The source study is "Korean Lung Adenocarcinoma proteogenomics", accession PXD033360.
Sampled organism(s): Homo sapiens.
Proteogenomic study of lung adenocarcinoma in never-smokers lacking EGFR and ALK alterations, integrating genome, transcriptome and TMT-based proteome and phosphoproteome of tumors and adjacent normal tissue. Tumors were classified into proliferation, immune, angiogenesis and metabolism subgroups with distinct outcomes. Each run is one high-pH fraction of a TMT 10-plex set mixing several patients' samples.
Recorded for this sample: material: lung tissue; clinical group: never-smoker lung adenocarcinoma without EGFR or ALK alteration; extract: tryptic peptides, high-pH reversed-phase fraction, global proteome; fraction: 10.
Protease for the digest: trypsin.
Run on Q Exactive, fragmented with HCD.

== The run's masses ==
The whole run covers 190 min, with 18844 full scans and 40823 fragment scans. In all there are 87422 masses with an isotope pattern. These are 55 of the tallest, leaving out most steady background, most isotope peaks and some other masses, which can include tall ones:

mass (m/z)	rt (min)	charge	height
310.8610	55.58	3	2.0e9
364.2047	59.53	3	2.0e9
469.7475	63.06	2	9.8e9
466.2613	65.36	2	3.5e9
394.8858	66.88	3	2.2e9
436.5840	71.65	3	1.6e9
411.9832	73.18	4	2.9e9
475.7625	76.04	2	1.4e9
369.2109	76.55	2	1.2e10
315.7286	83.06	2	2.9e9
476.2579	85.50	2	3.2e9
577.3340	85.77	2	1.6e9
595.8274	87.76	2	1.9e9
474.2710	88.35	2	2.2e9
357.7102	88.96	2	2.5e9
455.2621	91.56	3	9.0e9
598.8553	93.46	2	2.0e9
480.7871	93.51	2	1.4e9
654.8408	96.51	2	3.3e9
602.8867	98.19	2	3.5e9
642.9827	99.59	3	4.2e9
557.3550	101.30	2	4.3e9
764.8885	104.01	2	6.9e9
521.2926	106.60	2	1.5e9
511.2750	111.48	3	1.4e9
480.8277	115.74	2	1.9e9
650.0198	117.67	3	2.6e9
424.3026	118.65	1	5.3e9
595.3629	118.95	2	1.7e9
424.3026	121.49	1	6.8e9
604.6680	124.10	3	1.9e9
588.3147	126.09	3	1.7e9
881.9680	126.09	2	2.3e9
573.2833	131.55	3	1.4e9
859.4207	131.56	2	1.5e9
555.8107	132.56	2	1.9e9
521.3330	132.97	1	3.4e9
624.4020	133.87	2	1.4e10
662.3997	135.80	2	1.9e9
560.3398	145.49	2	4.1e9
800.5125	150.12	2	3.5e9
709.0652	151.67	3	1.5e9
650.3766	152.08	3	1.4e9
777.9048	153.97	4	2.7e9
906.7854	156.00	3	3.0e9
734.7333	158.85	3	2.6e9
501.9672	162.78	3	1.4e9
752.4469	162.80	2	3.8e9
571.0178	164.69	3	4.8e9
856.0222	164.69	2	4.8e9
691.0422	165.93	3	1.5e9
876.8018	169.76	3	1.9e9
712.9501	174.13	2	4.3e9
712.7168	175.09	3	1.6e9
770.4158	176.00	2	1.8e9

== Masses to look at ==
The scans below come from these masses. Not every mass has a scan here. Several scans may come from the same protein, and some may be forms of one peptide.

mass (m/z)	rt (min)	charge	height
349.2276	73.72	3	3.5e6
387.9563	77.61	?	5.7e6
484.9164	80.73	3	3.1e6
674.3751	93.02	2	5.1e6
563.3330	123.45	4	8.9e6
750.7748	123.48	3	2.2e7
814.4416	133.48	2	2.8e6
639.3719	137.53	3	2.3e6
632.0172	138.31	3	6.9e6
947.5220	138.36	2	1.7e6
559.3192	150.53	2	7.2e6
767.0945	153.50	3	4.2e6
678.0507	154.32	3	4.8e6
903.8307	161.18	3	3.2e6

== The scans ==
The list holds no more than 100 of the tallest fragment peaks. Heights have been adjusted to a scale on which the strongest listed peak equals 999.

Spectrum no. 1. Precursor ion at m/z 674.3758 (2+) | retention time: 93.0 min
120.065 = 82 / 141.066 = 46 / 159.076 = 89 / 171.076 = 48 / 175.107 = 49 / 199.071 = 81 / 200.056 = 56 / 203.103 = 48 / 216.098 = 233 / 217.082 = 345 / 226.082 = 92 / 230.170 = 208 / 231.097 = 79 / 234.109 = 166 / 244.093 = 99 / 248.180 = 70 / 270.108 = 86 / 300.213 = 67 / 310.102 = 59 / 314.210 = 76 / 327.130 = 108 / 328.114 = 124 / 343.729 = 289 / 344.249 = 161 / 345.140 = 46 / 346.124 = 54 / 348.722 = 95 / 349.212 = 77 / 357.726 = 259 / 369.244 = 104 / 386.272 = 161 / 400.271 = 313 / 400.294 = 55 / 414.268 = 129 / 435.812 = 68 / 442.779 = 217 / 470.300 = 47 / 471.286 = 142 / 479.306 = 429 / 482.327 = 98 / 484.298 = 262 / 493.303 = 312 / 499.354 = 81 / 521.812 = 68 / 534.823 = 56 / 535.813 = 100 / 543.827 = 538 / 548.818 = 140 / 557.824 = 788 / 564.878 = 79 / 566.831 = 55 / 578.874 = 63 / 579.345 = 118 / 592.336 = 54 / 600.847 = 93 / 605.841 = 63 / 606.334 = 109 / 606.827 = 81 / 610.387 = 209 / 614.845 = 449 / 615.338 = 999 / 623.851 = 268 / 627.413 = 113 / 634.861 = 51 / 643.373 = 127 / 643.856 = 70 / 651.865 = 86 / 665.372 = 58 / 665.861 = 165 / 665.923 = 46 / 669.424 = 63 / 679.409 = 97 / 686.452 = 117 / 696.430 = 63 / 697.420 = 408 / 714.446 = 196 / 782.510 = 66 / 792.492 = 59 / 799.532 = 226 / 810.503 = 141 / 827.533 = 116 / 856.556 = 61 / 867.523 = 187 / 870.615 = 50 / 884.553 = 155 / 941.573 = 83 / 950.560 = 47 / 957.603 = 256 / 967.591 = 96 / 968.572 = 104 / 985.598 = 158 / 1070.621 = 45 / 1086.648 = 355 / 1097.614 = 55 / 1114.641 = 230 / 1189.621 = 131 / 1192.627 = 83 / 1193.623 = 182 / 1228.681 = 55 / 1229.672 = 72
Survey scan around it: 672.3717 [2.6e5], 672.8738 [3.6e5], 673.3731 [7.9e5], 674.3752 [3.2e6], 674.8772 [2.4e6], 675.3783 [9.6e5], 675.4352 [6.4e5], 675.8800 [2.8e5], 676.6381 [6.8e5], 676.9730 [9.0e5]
Match: [+229.1629]-RLQSIGTENT - 99%
From: Fructose-bisphosphate aldolase A (ALDOA, P04075)
Peak labels: 120.065 y1 | 234.109 y2 | 386.272 b1 | 499.354 b2 | 627.413 b3 | 714.446 b4 | 827.533 b5 | 414.268 b5++ | 884.553 b6 | 442.779 b6++ | 985.598 b7 | 493.303 b7++ | 1114.641 b8 | 557.824 b8++ | 1228.681 b9 | 614.845 b9++ | 216.098 y2-H2O | 217.082 y2-NH3 | 345.140 y3-H2O | 346.124 y3-NH3 | 482.327 b2-NH3 | 610.387 b3-NH3 | 696.430 b4-H2O | 697.420 b4-NH3 | 810.503 b5-NH3 | 867.523 b6-NH3 | 967.591 b7-H2O | 968.572 b7-NH3 | 484.298 b7-H2O++ | 1097.614 b8-NH3 | 548.818 b8-H2O++ | 605.841 b9-H2O++ | 606.334 b9-NH3++ | 686.452 a4 | 799.532 a5 | 856.556 a6 | 957.603 a7 | 1086.648 a8 | 665.372 p-H2O++ | 665.861 p-NH3++ | 141.066 internal GT-H2O | 159.076 internal GT | 203.103 internal TE-CO | 226.082 internal EN-H2O | 231.097 internal TE | 244.093 internal EN | 230.170 cleaved tag

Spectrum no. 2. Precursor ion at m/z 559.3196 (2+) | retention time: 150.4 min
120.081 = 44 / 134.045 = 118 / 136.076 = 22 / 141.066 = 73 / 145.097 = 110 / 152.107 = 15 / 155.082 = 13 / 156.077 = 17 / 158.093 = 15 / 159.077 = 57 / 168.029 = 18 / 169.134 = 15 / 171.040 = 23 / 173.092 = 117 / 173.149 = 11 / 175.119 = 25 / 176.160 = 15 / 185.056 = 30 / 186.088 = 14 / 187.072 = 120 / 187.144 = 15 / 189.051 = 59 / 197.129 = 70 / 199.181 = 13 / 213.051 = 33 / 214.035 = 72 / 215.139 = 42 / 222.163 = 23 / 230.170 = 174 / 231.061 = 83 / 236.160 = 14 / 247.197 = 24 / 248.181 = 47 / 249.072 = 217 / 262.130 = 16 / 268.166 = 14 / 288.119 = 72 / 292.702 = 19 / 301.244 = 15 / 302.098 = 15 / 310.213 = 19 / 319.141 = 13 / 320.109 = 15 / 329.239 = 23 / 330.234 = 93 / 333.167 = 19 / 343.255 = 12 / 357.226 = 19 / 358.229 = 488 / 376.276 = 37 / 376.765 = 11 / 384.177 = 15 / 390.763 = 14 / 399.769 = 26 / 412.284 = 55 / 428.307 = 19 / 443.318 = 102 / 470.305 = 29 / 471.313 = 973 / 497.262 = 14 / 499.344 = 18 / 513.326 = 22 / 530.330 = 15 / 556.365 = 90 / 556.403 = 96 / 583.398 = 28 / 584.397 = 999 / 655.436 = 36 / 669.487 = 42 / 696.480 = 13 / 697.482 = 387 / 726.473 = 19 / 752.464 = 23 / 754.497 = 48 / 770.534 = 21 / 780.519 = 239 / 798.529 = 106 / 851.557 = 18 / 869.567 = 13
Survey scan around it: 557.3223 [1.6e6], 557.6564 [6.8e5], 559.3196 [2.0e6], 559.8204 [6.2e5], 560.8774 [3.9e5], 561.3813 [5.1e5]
Match: [+229.1629]-QLLLTADD - 99%
From: Fructose-bisphosphate aldolase A (ALDOA, P04075)
Peak labels: 134.045 y1 | 249.072 y2 | 320.109 y3 | 358.229 b1 | 471.313 b2 | 584.397 b3 | 697.482 b4 | 798.529 b5 | 869.567 b6 | 231.061 y2-H2O | 302.098 y3-H2O | 780.519 b5-H2O | 851.557 b6-H2O | 330.234 a1 | 443.318 a2 | 556.403 a3 | 669.487 a4 | 770.534 a5 | 145.097 internal TA-CO | 155.082 internal TA-H2O | 159.077 internal AD-CO | 173.092 internal TA | 187.072 internal AD | 187.144 internal LT-CO | 197.129 internal LT-H2O | 215.139 internal LT | 288.119 internal TAD | 230.170 cleaved tag

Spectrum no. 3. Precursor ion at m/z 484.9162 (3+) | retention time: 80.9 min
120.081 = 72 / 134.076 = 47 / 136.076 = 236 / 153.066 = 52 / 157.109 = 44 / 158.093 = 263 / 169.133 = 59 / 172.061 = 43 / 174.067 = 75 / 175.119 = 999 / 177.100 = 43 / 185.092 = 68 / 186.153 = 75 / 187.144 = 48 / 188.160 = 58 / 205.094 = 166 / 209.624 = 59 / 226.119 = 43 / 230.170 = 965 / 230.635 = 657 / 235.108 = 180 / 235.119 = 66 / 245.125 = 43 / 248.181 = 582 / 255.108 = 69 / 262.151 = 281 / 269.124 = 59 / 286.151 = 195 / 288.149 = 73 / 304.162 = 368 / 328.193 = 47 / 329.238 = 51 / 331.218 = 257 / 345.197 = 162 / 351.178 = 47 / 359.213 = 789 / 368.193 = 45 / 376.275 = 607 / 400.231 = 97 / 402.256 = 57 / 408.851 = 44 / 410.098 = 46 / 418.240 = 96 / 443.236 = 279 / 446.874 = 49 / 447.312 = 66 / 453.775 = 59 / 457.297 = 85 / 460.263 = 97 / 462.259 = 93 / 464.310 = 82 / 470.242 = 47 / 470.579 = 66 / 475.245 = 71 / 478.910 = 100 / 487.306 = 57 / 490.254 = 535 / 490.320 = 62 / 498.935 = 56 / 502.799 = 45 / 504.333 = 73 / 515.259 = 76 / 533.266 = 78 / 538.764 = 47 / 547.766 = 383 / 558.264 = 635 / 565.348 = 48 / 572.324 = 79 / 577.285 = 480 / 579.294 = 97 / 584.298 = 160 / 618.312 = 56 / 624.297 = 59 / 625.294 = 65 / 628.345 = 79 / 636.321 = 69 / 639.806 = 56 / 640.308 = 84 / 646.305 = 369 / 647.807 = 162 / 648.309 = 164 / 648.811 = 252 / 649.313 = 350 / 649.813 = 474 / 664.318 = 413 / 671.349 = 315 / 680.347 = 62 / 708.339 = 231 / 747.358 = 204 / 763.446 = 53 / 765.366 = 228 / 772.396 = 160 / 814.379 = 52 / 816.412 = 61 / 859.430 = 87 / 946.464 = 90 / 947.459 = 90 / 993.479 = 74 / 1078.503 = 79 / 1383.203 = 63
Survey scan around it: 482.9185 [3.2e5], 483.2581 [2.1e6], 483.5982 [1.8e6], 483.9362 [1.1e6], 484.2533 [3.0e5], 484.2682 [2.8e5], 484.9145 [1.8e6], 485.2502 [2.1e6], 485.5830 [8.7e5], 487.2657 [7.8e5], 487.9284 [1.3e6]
Match: [+229.1629]-EMSSTLDRER - 99%
From: A-kinase anchor protein 9 (AKAP9, Q99996)
Peak labels: 175.119 y1 | 304.162 y2 | 460.263 y3 | 230.635 y3++ | 288.149 y4++ | 547.766 y9++ | 359.213 b1 | 490.254 b2 | 577.285 b3 | 664.318 b4 | 765.366 b5 | 993.479 b7 | 157.109 y1-H2O | 158.093 y1-NH3 | 286.151 y2-H2O | 443.236 y3-NH3 | 558.264 y4-NH3 | 671.349 y5-NH3 | 772.396 y6-NH3 | 859.430 y7-NH3 | 946.464 y8-NH3 | 538.764 y9-H2O++ | 646.305 b4-H2O | 747.358 b5-H2O | 331.218 a1 | 462.259 a2 | 636.321 a4 | 478.910 p-H2O+++ | 230.170 cleaved tag | 947.459 y8-NH3 iso1

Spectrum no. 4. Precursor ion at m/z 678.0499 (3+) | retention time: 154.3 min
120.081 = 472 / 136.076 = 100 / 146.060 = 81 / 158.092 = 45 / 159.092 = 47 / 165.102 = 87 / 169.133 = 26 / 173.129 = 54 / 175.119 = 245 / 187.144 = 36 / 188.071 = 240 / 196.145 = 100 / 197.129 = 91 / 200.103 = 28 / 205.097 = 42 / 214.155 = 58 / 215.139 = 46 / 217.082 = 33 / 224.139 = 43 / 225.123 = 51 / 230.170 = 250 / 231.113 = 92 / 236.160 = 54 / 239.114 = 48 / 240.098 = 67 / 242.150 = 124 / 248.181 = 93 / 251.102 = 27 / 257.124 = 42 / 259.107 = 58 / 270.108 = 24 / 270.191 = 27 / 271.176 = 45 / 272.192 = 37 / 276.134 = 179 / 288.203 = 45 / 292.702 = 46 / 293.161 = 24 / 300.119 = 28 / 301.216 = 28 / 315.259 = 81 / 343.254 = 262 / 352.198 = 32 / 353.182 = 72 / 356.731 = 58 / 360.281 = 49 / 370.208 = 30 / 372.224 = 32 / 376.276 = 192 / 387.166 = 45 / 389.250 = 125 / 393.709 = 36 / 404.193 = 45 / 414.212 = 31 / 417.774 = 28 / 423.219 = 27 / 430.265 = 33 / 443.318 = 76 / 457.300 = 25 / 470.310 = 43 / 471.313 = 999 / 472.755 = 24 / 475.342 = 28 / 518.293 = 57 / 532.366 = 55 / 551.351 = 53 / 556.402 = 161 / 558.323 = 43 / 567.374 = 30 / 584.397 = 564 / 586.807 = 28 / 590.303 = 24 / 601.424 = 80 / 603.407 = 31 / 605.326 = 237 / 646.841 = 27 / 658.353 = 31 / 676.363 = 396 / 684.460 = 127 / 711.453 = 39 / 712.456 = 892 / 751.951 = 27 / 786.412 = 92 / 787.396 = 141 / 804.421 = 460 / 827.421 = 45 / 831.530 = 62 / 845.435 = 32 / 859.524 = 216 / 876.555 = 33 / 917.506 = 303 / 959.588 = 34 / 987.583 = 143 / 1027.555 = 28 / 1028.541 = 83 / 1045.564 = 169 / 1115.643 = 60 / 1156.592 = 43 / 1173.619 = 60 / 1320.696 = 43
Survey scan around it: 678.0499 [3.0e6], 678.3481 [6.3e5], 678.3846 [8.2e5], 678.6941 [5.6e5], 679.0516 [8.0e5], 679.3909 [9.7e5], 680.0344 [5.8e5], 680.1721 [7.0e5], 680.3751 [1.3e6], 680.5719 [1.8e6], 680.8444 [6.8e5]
Match: [+229.1629]-LQIQFQQLQASETLR - 99%
From: A-kinase anchor protein 9 (AKAP9, Q99996)
Peak labels: 175.119 y1 | 288.203 y2 | 389.250 y3 | 518.293 y4 | 605.326 y5 | 676.363 y6 | 804.421 y7 | 917.506 y8 | 1045.564 y9 | 1173.619 y10 | 1320.696 y11 | 343.254 b1 | 471.313 b2 | 584.397 b3 | 712.456 b4 | 859.524 b5 | 987.583 b6 | 1115.643 b7 | 158.092 y1-NH3 | 270.191 y2-H2O | 271.176 y2-NH3 | 372.224 y3-NH3 | 658.353 y6-H2O | 786.412 y7-H2O | 787.396 y7-NH3 | 393.709 y7-H2O++ | 1027.555 y9-H2O | 1028.541 y9-NH3 | 1156.592 y10-NH3 | 567.374 b3-NH3 | 315.259 a1 | 443.318 a2 | 556.402 a3 | 684.460 a4 | 831.530 a5 | 959.588 a6 | 187.144 internal TL-CO | 197.129 internal TL-H2O | 200.103 internal QA | 214.155 internal QI-CO | 215.139 internal TL | 217.082 internal SE | 242.150 internal QI | 257.124 internal QQ | 276.134 internal QF | 370.208 internal QIQ | 404.193 internal QFQ | 120.081 imm. F | 230.170 cleaved tag

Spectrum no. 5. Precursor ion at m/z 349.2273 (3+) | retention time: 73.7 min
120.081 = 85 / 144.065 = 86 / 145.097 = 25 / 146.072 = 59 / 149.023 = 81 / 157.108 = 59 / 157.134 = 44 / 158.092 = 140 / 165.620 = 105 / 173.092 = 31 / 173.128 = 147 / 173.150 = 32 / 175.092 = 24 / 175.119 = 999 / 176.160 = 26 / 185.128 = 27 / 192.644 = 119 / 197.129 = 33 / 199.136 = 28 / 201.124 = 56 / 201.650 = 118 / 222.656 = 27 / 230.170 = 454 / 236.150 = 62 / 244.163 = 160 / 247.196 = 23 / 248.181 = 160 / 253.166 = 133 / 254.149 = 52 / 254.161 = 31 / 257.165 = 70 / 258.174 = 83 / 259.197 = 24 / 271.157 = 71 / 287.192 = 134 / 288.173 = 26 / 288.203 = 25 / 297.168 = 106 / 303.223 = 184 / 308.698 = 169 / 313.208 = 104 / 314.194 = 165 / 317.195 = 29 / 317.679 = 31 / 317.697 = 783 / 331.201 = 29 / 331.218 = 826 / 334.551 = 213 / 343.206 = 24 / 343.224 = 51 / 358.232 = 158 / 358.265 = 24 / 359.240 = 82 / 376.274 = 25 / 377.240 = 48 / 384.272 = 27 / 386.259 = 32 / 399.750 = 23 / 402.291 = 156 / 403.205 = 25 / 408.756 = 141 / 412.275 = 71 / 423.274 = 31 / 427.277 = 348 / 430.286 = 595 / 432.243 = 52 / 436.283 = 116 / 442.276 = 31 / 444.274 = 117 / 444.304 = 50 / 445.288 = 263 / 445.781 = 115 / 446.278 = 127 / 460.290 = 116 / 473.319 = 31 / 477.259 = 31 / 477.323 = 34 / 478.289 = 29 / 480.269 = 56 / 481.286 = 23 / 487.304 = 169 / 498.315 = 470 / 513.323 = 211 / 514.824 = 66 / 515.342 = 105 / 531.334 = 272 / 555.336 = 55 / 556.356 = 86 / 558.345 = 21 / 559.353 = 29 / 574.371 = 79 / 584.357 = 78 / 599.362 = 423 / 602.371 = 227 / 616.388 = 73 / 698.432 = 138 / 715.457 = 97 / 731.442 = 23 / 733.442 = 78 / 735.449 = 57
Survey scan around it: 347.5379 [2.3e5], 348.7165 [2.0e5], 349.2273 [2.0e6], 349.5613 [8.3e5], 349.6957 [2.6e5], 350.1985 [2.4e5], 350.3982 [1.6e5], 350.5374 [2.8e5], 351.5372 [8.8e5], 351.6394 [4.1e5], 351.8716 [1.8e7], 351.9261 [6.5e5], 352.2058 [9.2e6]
Match: [+229.1629]-TVTALRR - 99%
From: Fructose-bisphosphate aldolase A (ALDOA, P04075) (or a close relative)
Peak labels: 175.119 y1 | 444.304 y3 | 222.656 y3++ | 515.342 y4 | 258.174 y4++ | 616.388 y5 | 308.698 y5++ | 358.232 y6++ | 331.218 b1 | 430.286 b2 | 531.334 b3 | 602.371 b4 | 715.457 b5 | 436.283 b6++ | 157.108 y1-H2O | 158.092 y1-NH3 | 313.208 y2-H2O | 314.194 y2-NH3 | 427.277 y3-NH3 | 498.315 y4-NH3 | 599.362 y5-NH3 | 698.432 y6-NH3 | 412.275 b2-H2O | 513.323 b3-H2O | 584.357 b4-H2O | 303.223 a1 | 402.291 a2 | 343.224 p-H2O+++ | 145.097 internal TA-CO | 157.134 internal AL-CO | 173.092 internal TA | 173.128 internal VT-CO | 185.128 internal AL | 201.124 internal VT | 442.276 internal TALR | 230.170 cleaved tag

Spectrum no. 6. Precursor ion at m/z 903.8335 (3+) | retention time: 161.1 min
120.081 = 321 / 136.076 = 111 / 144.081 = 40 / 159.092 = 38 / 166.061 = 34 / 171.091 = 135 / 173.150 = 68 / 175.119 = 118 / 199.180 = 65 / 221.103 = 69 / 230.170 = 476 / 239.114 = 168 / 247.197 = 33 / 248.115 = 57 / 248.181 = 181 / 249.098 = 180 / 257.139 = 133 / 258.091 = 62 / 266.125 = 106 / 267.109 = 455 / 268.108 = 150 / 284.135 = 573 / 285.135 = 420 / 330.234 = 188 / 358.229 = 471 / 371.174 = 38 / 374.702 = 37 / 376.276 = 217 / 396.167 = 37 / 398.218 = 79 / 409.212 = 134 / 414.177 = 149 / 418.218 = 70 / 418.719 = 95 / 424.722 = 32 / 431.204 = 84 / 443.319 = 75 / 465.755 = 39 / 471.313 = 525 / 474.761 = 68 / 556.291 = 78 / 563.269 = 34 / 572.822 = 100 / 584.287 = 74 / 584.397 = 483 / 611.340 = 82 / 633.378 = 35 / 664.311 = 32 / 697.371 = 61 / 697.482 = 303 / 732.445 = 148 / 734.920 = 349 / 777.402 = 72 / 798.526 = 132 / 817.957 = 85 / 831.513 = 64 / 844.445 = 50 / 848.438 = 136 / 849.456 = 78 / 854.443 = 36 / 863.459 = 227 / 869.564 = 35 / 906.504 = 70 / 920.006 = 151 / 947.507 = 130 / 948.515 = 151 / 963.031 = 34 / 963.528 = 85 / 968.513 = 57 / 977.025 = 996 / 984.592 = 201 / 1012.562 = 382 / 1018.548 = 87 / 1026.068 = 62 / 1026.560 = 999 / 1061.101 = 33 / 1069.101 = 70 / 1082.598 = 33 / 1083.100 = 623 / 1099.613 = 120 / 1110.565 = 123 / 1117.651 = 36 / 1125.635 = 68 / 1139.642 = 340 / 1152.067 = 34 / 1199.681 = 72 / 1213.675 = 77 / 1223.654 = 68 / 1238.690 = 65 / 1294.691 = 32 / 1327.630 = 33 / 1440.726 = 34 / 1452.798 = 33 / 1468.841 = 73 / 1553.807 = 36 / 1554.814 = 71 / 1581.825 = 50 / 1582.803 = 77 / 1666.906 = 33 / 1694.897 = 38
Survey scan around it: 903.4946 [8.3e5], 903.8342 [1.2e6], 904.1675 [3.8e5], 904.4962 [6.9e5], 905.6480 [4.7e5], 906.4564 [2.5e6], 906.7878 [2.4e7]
Compared with scan 2, the neutral mass is about 1591.85 Da heavier. The peaks in common include that scan's b1, b2, b3, b4, b5 and b6.
Match: [+229.1629]-QLLLTADDRVNPC[+57.0215]IGGVILFHE - 90%
From: Fructose-bisphosphate aldolase A (ALDOA, P04075)
Peak labels: 358.229 b1 | 471.313 b2 | 584.397 b3 | 697.482 b4 | 798.526 b5 | 869.564 b6 | 984.592 b7 | 1099.613 b8 | 1468.841 b11 | 734.920 b11++ | 863.459 b13++ | 920.006 b14++ | 948.515 b15++ | 977.025 b16++ | 1026.560 b17++ | 1083.100 b18++ | 1139.642 b19++ | 267.109 y2-H2O | 414.177 y3-H2O | 1082.598 b8-NH3 | 1238.690 b9-NH3 | 968.513 b16-NH3++ | 330.234 a1 | 443.319 a2 | 257.139 internal FH-CO | 258.091 internal PC[+57.0215] | 285.135 internal FH | 371.174 internal PC[+57.0215]I | 398.218 internal LFH | 584.287 internal PC[+57.0215]IGGV | 120.081 imm. F | 230.170 cleaved tag

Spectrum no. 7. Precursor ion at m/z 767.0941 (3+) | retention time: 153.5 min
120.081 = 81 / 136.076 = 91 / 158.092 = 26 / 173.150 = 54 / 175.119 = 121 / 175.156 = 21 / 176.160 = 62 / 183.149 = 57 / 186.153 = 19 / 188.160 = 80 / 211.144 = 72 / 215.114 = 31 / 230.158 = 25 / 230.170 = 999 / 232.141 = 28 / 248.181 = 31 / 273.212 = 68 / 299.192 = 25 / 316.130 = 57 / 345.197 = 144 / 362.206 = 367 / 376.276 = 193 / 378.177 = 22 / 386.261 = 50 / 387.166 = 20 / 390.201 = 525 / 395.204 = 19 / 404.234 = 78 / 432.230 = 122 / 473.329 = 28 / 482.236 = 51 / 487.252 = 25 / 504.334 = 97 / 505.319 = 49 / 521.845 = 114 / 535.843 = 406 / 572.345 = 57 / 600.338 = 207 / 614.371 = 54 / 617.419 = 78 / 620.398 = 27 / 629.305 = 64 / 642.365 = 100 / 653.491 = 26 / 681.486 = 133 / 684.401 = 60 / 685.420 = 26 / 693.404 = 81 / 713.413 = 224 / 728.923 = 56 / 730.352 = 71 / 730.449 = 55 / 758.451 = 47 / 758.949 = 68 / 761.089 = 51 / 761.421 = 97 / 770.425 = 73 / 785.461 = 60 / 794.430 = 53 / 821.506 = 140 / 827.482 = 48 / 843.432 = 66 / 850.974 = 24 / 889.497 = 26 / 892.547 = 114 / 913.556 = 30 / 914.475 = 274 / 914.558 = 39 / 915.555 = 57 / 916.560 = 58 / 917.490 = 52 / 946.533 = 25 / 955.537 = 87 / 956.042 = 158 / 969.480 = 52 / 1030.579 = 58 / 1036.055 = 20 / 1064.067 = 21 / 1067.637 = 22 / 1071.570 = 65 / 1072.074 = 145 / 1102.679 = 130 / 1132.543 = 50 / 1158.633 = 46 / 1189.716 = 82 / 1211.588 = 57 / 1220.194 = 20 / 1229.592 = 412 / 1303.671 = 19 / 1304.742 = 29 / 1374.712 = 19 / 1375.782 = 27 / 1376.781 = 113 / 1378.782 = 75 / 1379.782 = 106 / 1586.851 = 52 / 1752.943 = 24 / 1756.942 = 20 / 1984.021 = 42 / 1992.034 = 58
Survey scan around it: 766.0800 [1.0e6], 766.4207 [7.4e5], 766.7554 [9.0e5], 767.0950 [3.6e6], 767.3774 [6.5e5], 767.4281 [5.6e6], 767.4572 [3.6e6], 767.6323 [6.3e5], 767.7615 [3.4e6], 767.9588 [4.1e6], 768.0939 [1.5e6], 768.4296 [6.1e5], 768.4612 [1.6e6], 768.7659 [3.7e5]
Match: [+229.1629]-C[+57.0215]PLLK[+229.1629]PW[+31.9898]ALTFSYGR - 90%
From: Fructose-bisphosphate aldolase A (ALDOA, P04075)
Peak labels: 175.119 y1 | 232.141 y2 | 395.204 y3 | 482.236 y4 | 629.305 y5 | 730.352 y6 | 843.432 y7 | 914.475 y8 | 1132.543 y9 | 1229.592 y10 | 1586.851 y11 | 955.537 y14++ | 390.201 b1 | 487.252 b2 | 600.338 b3 | 535.843 b5++ | 693.404 b7++ | 728.923 b8++ | 785.461 b9++ | 158.092 y1-NH3 | 215.114 y2-NH3 | 378.177 y3-NH3 | 1211.588 y10-H2O | 946.533 y14-H2O++ | 684.401 b7-H2O++ | 827.482 b10-NH3++ | 362.206 a1 | 572.345 a3 | 761.089 p-H2O+++ | 761.421 p-NH3+++ | 183.149 internal PL-CO | 211.144 internal PL | 316.130 internal PW[+31.9898] | 387.166 internal PW[+31.9898]A | 681.486 internal PLLK[+229.1629] | 120.081 imm. F | 136.076 imm. Y | 230.170 cleaved tag | 956.042 y14++ iso1

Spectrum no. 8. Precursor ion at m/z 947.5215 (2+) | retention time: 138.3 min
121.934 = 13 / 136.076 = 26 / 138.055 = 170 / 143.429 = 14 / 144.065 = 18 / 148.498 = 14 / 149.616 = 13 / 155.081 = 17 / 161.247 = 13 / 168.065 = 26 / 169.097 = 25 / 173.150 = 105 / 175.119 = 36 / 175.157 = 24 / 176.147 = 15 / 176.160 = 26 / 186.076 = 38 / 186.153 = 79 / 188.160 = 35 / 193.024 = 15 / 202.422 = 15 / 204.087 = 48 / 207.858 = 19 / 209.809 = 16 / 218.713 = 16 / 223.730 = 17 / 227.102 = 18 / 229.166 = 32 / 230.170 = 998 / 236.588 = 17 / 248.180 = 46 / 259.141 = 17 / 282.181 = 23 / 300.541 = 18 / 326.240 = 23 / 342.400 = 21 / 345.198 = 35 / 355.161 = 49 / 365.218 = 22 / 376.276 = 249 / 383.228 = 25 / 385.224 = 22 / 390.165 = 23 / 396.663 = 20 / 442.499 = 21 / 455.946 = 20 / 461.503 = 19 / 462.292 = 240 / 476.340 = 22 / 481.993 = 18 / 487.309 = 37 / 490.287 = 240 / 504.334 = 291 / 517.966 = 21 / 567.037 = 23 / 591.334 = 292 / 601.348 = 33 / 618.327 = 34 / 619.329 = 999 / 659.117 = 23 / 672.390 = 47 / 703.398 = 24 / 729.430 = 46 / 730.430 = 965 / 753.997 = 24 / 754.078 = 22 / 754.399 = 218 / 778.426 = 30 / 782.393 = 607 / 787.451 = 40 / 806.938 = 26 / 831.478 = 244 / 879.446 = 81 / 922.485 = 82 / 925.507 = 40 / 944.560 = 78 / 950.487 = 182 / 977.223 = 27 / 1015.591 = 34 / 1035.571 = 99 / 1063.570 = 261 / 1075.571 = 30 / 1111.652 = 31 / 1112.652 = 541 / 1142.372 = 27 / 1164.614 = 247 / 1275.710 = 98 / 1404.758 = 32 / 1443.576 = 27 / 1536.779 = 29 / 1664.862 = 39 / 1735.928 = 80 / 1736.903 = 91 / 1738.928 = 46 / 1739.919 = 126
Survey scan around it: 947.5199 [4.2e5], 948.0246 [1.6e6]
Match: [+229.1629]-PYQ[+0.9840]YPALTPEQK[+229.1629] - 99%
From: Fructose-bisphosphate aldolase A (ALDOA, P04075)
Peak labels: 376.276 y1 | 504.334 y2 | 730.430 y4 | 831.478 y5 | 944.560 y6 | 1015.591 y7 | 1112.652 y8 | 1275.710 y9 | 1404.758 y10 | 490.287 b2 | 619.329 b3 | 782.393 b4 | 879.446 b5 | 950.487 b6 | 1063.570 b7 | 1164.614 b8 | 487.309 y2-NH3 | 462.292 a2 | 591.334 a3 | 754.399 a4 | 922.485 a6 | 1035.571 a7 | 169.097 internal PA | 227.102 internal PE | 282.181 internal PAL | 355.161 internal PEQ | 383.228 internal PALT | 390.165 internal Q[+0.9840]YP | 136.076 imm. Y | 230.170 cleaved tag

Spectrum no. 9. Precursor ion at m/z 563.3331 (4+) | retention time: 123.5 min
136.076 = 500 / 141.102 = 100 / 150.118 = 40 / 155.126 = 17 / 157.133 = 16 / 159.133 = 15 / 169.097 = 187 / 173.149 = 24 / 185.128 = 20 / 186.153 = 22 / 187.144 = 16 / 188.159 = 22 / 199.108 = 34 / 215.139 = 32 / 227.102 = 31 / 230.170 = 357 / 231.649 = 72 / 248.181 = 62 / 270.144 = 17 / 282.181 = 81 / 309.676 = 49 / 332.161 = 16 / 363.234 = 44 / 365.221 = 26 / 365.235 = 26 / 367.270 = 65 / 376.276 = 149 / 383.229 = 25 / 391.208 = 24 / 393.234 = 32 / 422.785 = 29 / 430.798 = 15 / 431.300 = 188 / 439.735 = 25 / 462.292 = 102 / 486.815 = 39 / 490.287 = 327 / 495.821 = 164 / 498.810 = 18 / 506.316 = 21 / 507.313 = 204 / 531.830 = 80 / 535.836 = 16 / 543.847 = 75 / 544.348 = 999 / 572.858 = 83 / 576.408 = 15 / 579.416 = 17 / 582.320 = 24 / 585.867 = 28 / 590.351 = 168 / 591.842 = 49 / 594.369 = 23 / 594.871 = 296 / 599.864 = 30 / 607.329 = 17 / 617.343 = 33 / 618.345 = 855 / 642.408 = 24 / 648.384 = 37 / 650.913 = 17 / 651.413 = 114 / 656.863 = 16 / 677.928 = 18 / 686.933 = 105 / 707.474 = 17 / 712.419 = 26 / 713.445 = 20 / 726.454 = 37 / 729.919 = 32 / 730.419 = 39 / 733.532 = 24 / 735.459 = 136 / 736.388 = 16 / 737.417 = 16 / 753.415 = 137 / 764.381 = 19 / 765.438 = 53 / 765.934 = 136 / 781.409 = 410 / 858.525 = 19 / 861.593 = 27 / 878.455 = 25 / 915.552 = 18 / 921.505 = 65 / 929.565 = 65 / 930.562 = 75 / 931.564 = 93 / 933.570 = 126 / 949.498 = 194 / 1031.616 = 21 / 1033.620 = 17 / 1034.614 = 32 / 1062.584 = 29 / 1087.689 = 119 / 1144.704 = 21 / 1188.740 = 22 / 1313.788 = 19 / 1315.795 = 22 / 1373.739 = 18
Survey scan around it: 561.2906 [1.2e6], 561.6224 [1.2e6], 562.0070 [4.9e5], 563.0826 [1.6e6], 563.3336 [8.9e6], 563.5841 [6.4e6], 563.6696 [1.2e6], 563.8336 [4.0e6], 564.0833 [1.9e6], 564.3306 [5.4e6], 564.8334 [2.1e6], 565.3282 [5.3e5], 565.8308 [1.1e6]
Match: [+229.1629]-PYQYPALTPEQK[+229.1629]K[+229.1629] - 99%
From: Fructose-bisphosphate aldolase A (ALDOA, P04075)
Peak labels: 376.276 y1 | 733.532 y2 | 367.270 y2++ | 861.593 y3 | 431.300 y3++ | 495.821 y4++ | 1087.689 y5 | 544.348 y5++ | 363.234 y5+++ | 1188.740 y6 | 594.871 y6++ | 651.413 y7++ | 686.933 y8++ | 735.459 y9++ | 490.287 b2 | 618.345 b3 | 781.409 b4 | 878.455 b5 | 949.498 b6 | 1062.584 b7 | 422.785 y3-NH3++ | 486.815 y4-H2O++ | 535.836 y5-NH3++ | 585.867 y6-H2O++ | 642.408 y7-H2O++ | 677.928 y8-H2O++ | 726.454 y9-H2O++ | 764.381 b4-NH3 | 462.292 a2 | 590.351 a3 | 753.415 a4 | 921.505 a6 | 141.102 internal PA-CO | 157.133 internal AL-CO | 169.097 internal PA | 185.128 internal AL | 187.144 internal LT-CO | 199.108 internal TP | 215.139 internal LT | 227.102 internal PE | 282.181 internal PAL | 332.161 internal YPA | 383.229 internal PALT | 712.419 internal PEQK[+229.1629] | 136.076 imm. Y | 230.170 cleaved tag

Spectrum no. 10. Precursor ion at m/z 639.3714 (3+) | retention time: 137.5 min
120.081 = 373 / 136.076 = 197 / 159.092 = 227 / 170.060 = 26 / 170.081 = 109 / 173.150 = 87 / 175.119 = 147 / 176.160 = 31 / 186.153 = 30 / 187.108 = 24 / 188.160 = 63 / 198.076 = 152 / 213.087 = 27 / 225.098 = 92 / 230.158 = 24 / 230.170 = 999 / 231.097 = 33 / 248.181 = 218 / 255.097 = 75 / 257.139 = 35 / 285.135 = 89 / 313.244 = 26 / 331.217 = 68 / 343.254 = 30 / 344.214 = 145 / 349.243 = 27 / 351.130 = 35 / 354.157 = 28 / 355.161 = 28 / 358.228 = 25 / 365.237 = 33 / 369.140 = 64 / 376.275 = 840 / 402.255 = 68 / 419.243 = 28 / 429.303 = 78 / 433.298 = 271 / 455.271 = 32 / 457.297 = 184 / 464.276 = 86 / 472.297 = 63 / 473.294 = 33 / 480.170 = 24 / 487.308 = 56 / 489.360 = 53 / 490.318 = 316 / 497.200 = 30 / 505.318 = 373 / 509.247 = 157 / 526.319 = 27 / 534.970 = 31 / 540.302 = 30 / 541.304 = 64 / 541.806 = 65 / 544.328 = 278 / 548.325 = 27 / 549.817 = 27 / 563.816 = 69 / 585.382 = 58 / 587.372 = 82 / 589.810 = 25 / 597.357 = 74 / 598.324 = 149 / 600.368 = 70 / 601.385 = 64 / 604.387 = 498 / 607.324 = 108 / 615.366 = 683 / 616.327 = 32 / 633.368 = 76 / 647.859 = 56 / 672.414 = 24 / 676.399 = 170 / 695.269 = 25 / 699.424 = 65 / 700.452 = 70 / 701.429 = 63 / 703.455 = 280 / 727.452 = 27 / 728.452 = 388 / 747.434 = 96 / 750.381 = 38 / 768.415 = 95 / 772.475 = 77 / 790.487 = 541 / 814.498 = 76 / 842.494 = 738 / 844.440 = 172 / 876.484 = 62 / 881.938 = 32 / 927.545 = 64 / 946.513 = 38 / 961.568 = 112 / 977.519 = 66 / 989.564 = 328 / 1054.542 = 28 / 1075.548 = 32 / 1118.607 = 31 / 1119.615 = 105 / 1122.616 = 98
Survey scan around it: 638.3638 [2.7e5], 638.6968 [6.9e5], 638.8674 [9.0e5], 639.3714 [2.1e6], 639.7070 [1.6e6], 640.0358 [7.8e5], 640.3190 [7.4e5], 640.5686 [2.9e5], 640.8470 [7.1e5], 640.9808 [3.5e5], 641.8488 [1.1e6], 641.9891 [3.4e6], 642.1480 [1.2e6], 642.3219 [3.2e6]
Match: [+229.1629]-NISAINFHSVVEK[+229.1629] - 99%
From: Protein TASOR (TASOR, Q9UK61)
Peak labels: 376.275 y1 | 505.318 y2 | 604.387 y3 | 703.455 y4 | 790.487 y5 | 927.545 y6 | 464.276 y6++ | 344.214 b1 | 457.297 b2 | 544.328 b3 | 615.366 b4 | 728.452 b5 | 842.494 b6 | 989.564 b7 | 563.816 b8++ | 607.324 b9++ | 487.308 y2-H2O | 772.475 y5-H2O | 455.271 y6-H2O++ | 526.319 b3-H2O | 597.357 b4-H2O | 598.324 b9-H2O++ | 647.859 b10-H2O++ | 429.303 a2 | 587.372 a4 | 700.452 a5 | 814.498 a6 | 961.568 a7 | 633.368 p-H2O+++ | 187.108 internal SV | 225.098 internal HS | 257.139 internal FH-CO | 285.135 internal FH | 120.081 imm. F | 230.170 cleaved tag

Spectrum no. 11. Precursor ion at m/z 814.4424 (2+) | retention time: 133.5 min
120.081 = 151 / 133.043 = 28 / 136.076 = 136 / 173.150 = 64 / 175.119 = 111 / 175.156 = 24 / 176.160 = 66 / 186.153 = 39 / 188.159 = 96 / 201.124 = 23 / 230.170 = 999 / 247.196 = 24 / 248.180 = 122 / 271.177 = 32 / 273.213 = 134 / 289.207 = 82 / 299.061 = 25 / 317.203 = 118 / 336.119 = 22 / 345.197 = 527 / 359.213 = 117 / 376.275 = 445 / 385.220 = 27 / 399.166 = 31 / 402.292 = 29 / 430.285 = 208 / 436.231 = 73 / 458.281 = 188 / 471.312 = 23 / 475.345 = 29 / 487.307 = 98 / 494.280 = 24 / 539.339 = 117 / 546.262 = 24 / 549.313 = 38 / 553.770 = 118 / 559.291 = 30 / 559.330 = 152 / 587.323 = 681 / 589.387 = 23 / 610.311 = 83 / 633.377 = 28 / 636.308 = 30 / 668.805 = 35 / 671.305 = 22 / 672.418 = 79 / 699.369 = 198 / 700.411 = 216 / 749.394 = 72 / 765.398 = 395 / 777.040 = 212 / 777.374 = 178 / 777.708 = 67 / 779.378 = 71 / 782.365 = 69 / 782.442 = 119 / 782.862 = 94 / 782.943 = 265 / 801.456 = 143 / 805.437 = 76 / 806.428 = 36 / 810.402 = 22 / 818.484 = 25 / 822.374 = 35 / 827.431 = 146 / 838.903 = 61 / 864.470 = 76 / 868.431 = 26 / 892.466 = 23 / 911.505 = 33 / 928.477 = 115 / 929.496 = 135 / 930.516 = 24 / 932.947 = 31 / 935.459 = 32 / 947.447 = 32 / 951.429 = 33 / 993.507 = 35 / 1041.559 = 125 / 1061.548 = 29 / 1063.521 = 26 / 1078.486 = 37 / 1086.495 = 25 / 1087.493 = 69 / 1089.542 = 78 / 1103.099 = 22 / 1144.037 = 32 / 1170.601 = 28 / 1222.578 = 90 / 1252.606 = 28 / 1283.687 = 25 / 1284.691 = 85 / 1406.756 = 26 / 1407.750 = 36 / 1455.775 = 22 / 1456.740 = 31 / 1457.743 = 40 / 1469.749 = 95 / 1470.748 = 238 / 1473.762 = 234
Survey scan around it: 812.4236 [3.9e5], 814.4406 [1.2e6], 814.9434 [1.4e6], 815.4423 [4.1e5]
Match: [+229.1629]-DLELTQC[+57.0215]YK[+229.1629] - 99%
From: A-kinase anchor protein 9 (AKAP9, Q99996)
Peak labels: 376.275 y1 | 539.339 y2 | 699.369 y3 | 827.431 y4 | 928.477 y5 | 1041.559 y6 | 1170.601 y7 | 1283.687 y8 | 345.197 b1 | 458.281 b2 | 587.323 b3 | 700.411 b4 | 801.456 b5 | 1089.542 b7 | 1252.606 b8 | 810.402 y4-NH3 | 911.505 b6-H2O | 317.203 a1 | 430.285 a2 | 559.330 a3 | 1061.548 a7 | 805.437 p-H2O++ | 133.043 imm. C(cam) | 136.076 imm. Y | 230.170 cleaved tag

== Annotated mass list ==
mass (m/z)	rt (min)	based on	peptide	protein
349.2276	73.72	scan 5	[+229.1629]-TVTALRR	ALDOA (or a close relative)
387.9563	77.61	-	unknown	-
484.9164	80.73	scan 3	[+229.1629]-EMSSTLDRER	AKAP9
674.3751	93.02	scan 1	[+229.1629]-RLQSIGTENT	ALDOA
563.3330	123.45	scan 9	[+229.1629]-PYQYPALTPEQK[+229.1629]K[+229.1629]	ALDOA
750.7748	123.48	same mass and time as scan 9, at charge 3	[+229.1629]-PYQYPALTPEQK[+229.1629]K[+229.1629]	ALDOA
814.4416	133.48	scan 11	[+229.1629]-DLELTQC[+57.0215]YK[+229.1629]	AKAP9
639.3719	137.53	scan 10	[+229.1629]-NISAINFHSVVEK[+229.1629]	TASOR
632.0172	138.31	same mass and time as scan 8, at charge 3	[+229.1629]-PYQ[+0.9840]YPALTPEQK[+229.1629]	ALDOA
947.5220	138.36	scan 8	[+229.1629]-PYQ[+0.9840]YPALTPEQK[+229.1629]	ALDOA
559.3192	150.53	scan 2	[+229.1629]-QLLLTADD	ALDOA
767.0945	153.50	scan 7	[+229.1629]-C[+57.0215]PLLK[+229.1629]PW[+31.9898]ALTFSYGR	ALDOA
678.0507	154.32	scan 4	[+229.1629]-LQIQFQQLQASETLR	AKAP9
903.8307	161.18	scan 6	[+229.1629]-QLLLTADDRVNPC[+57.0215]IGGVILFHE	ALDOA

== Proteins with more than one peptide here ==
- Scans 1, 2, 5, 6, 7, 8 and 9: 7 peptides of Fructose-bisphosphate aldolase A (ALDOA, P04075). These scans cover residues 2-14, 43-52, 61-82, 253-259 and 290-304 of its 364 residues. 1 of the peptides could also come from a close relative.
- Scans 3, 4 and 11: 3 peptides of A-kinase anchor protein 9 (AKAP9, Q99996). These scans cover residues 238-252, 2512-2520 and 3311-3320 of its 3907 residues.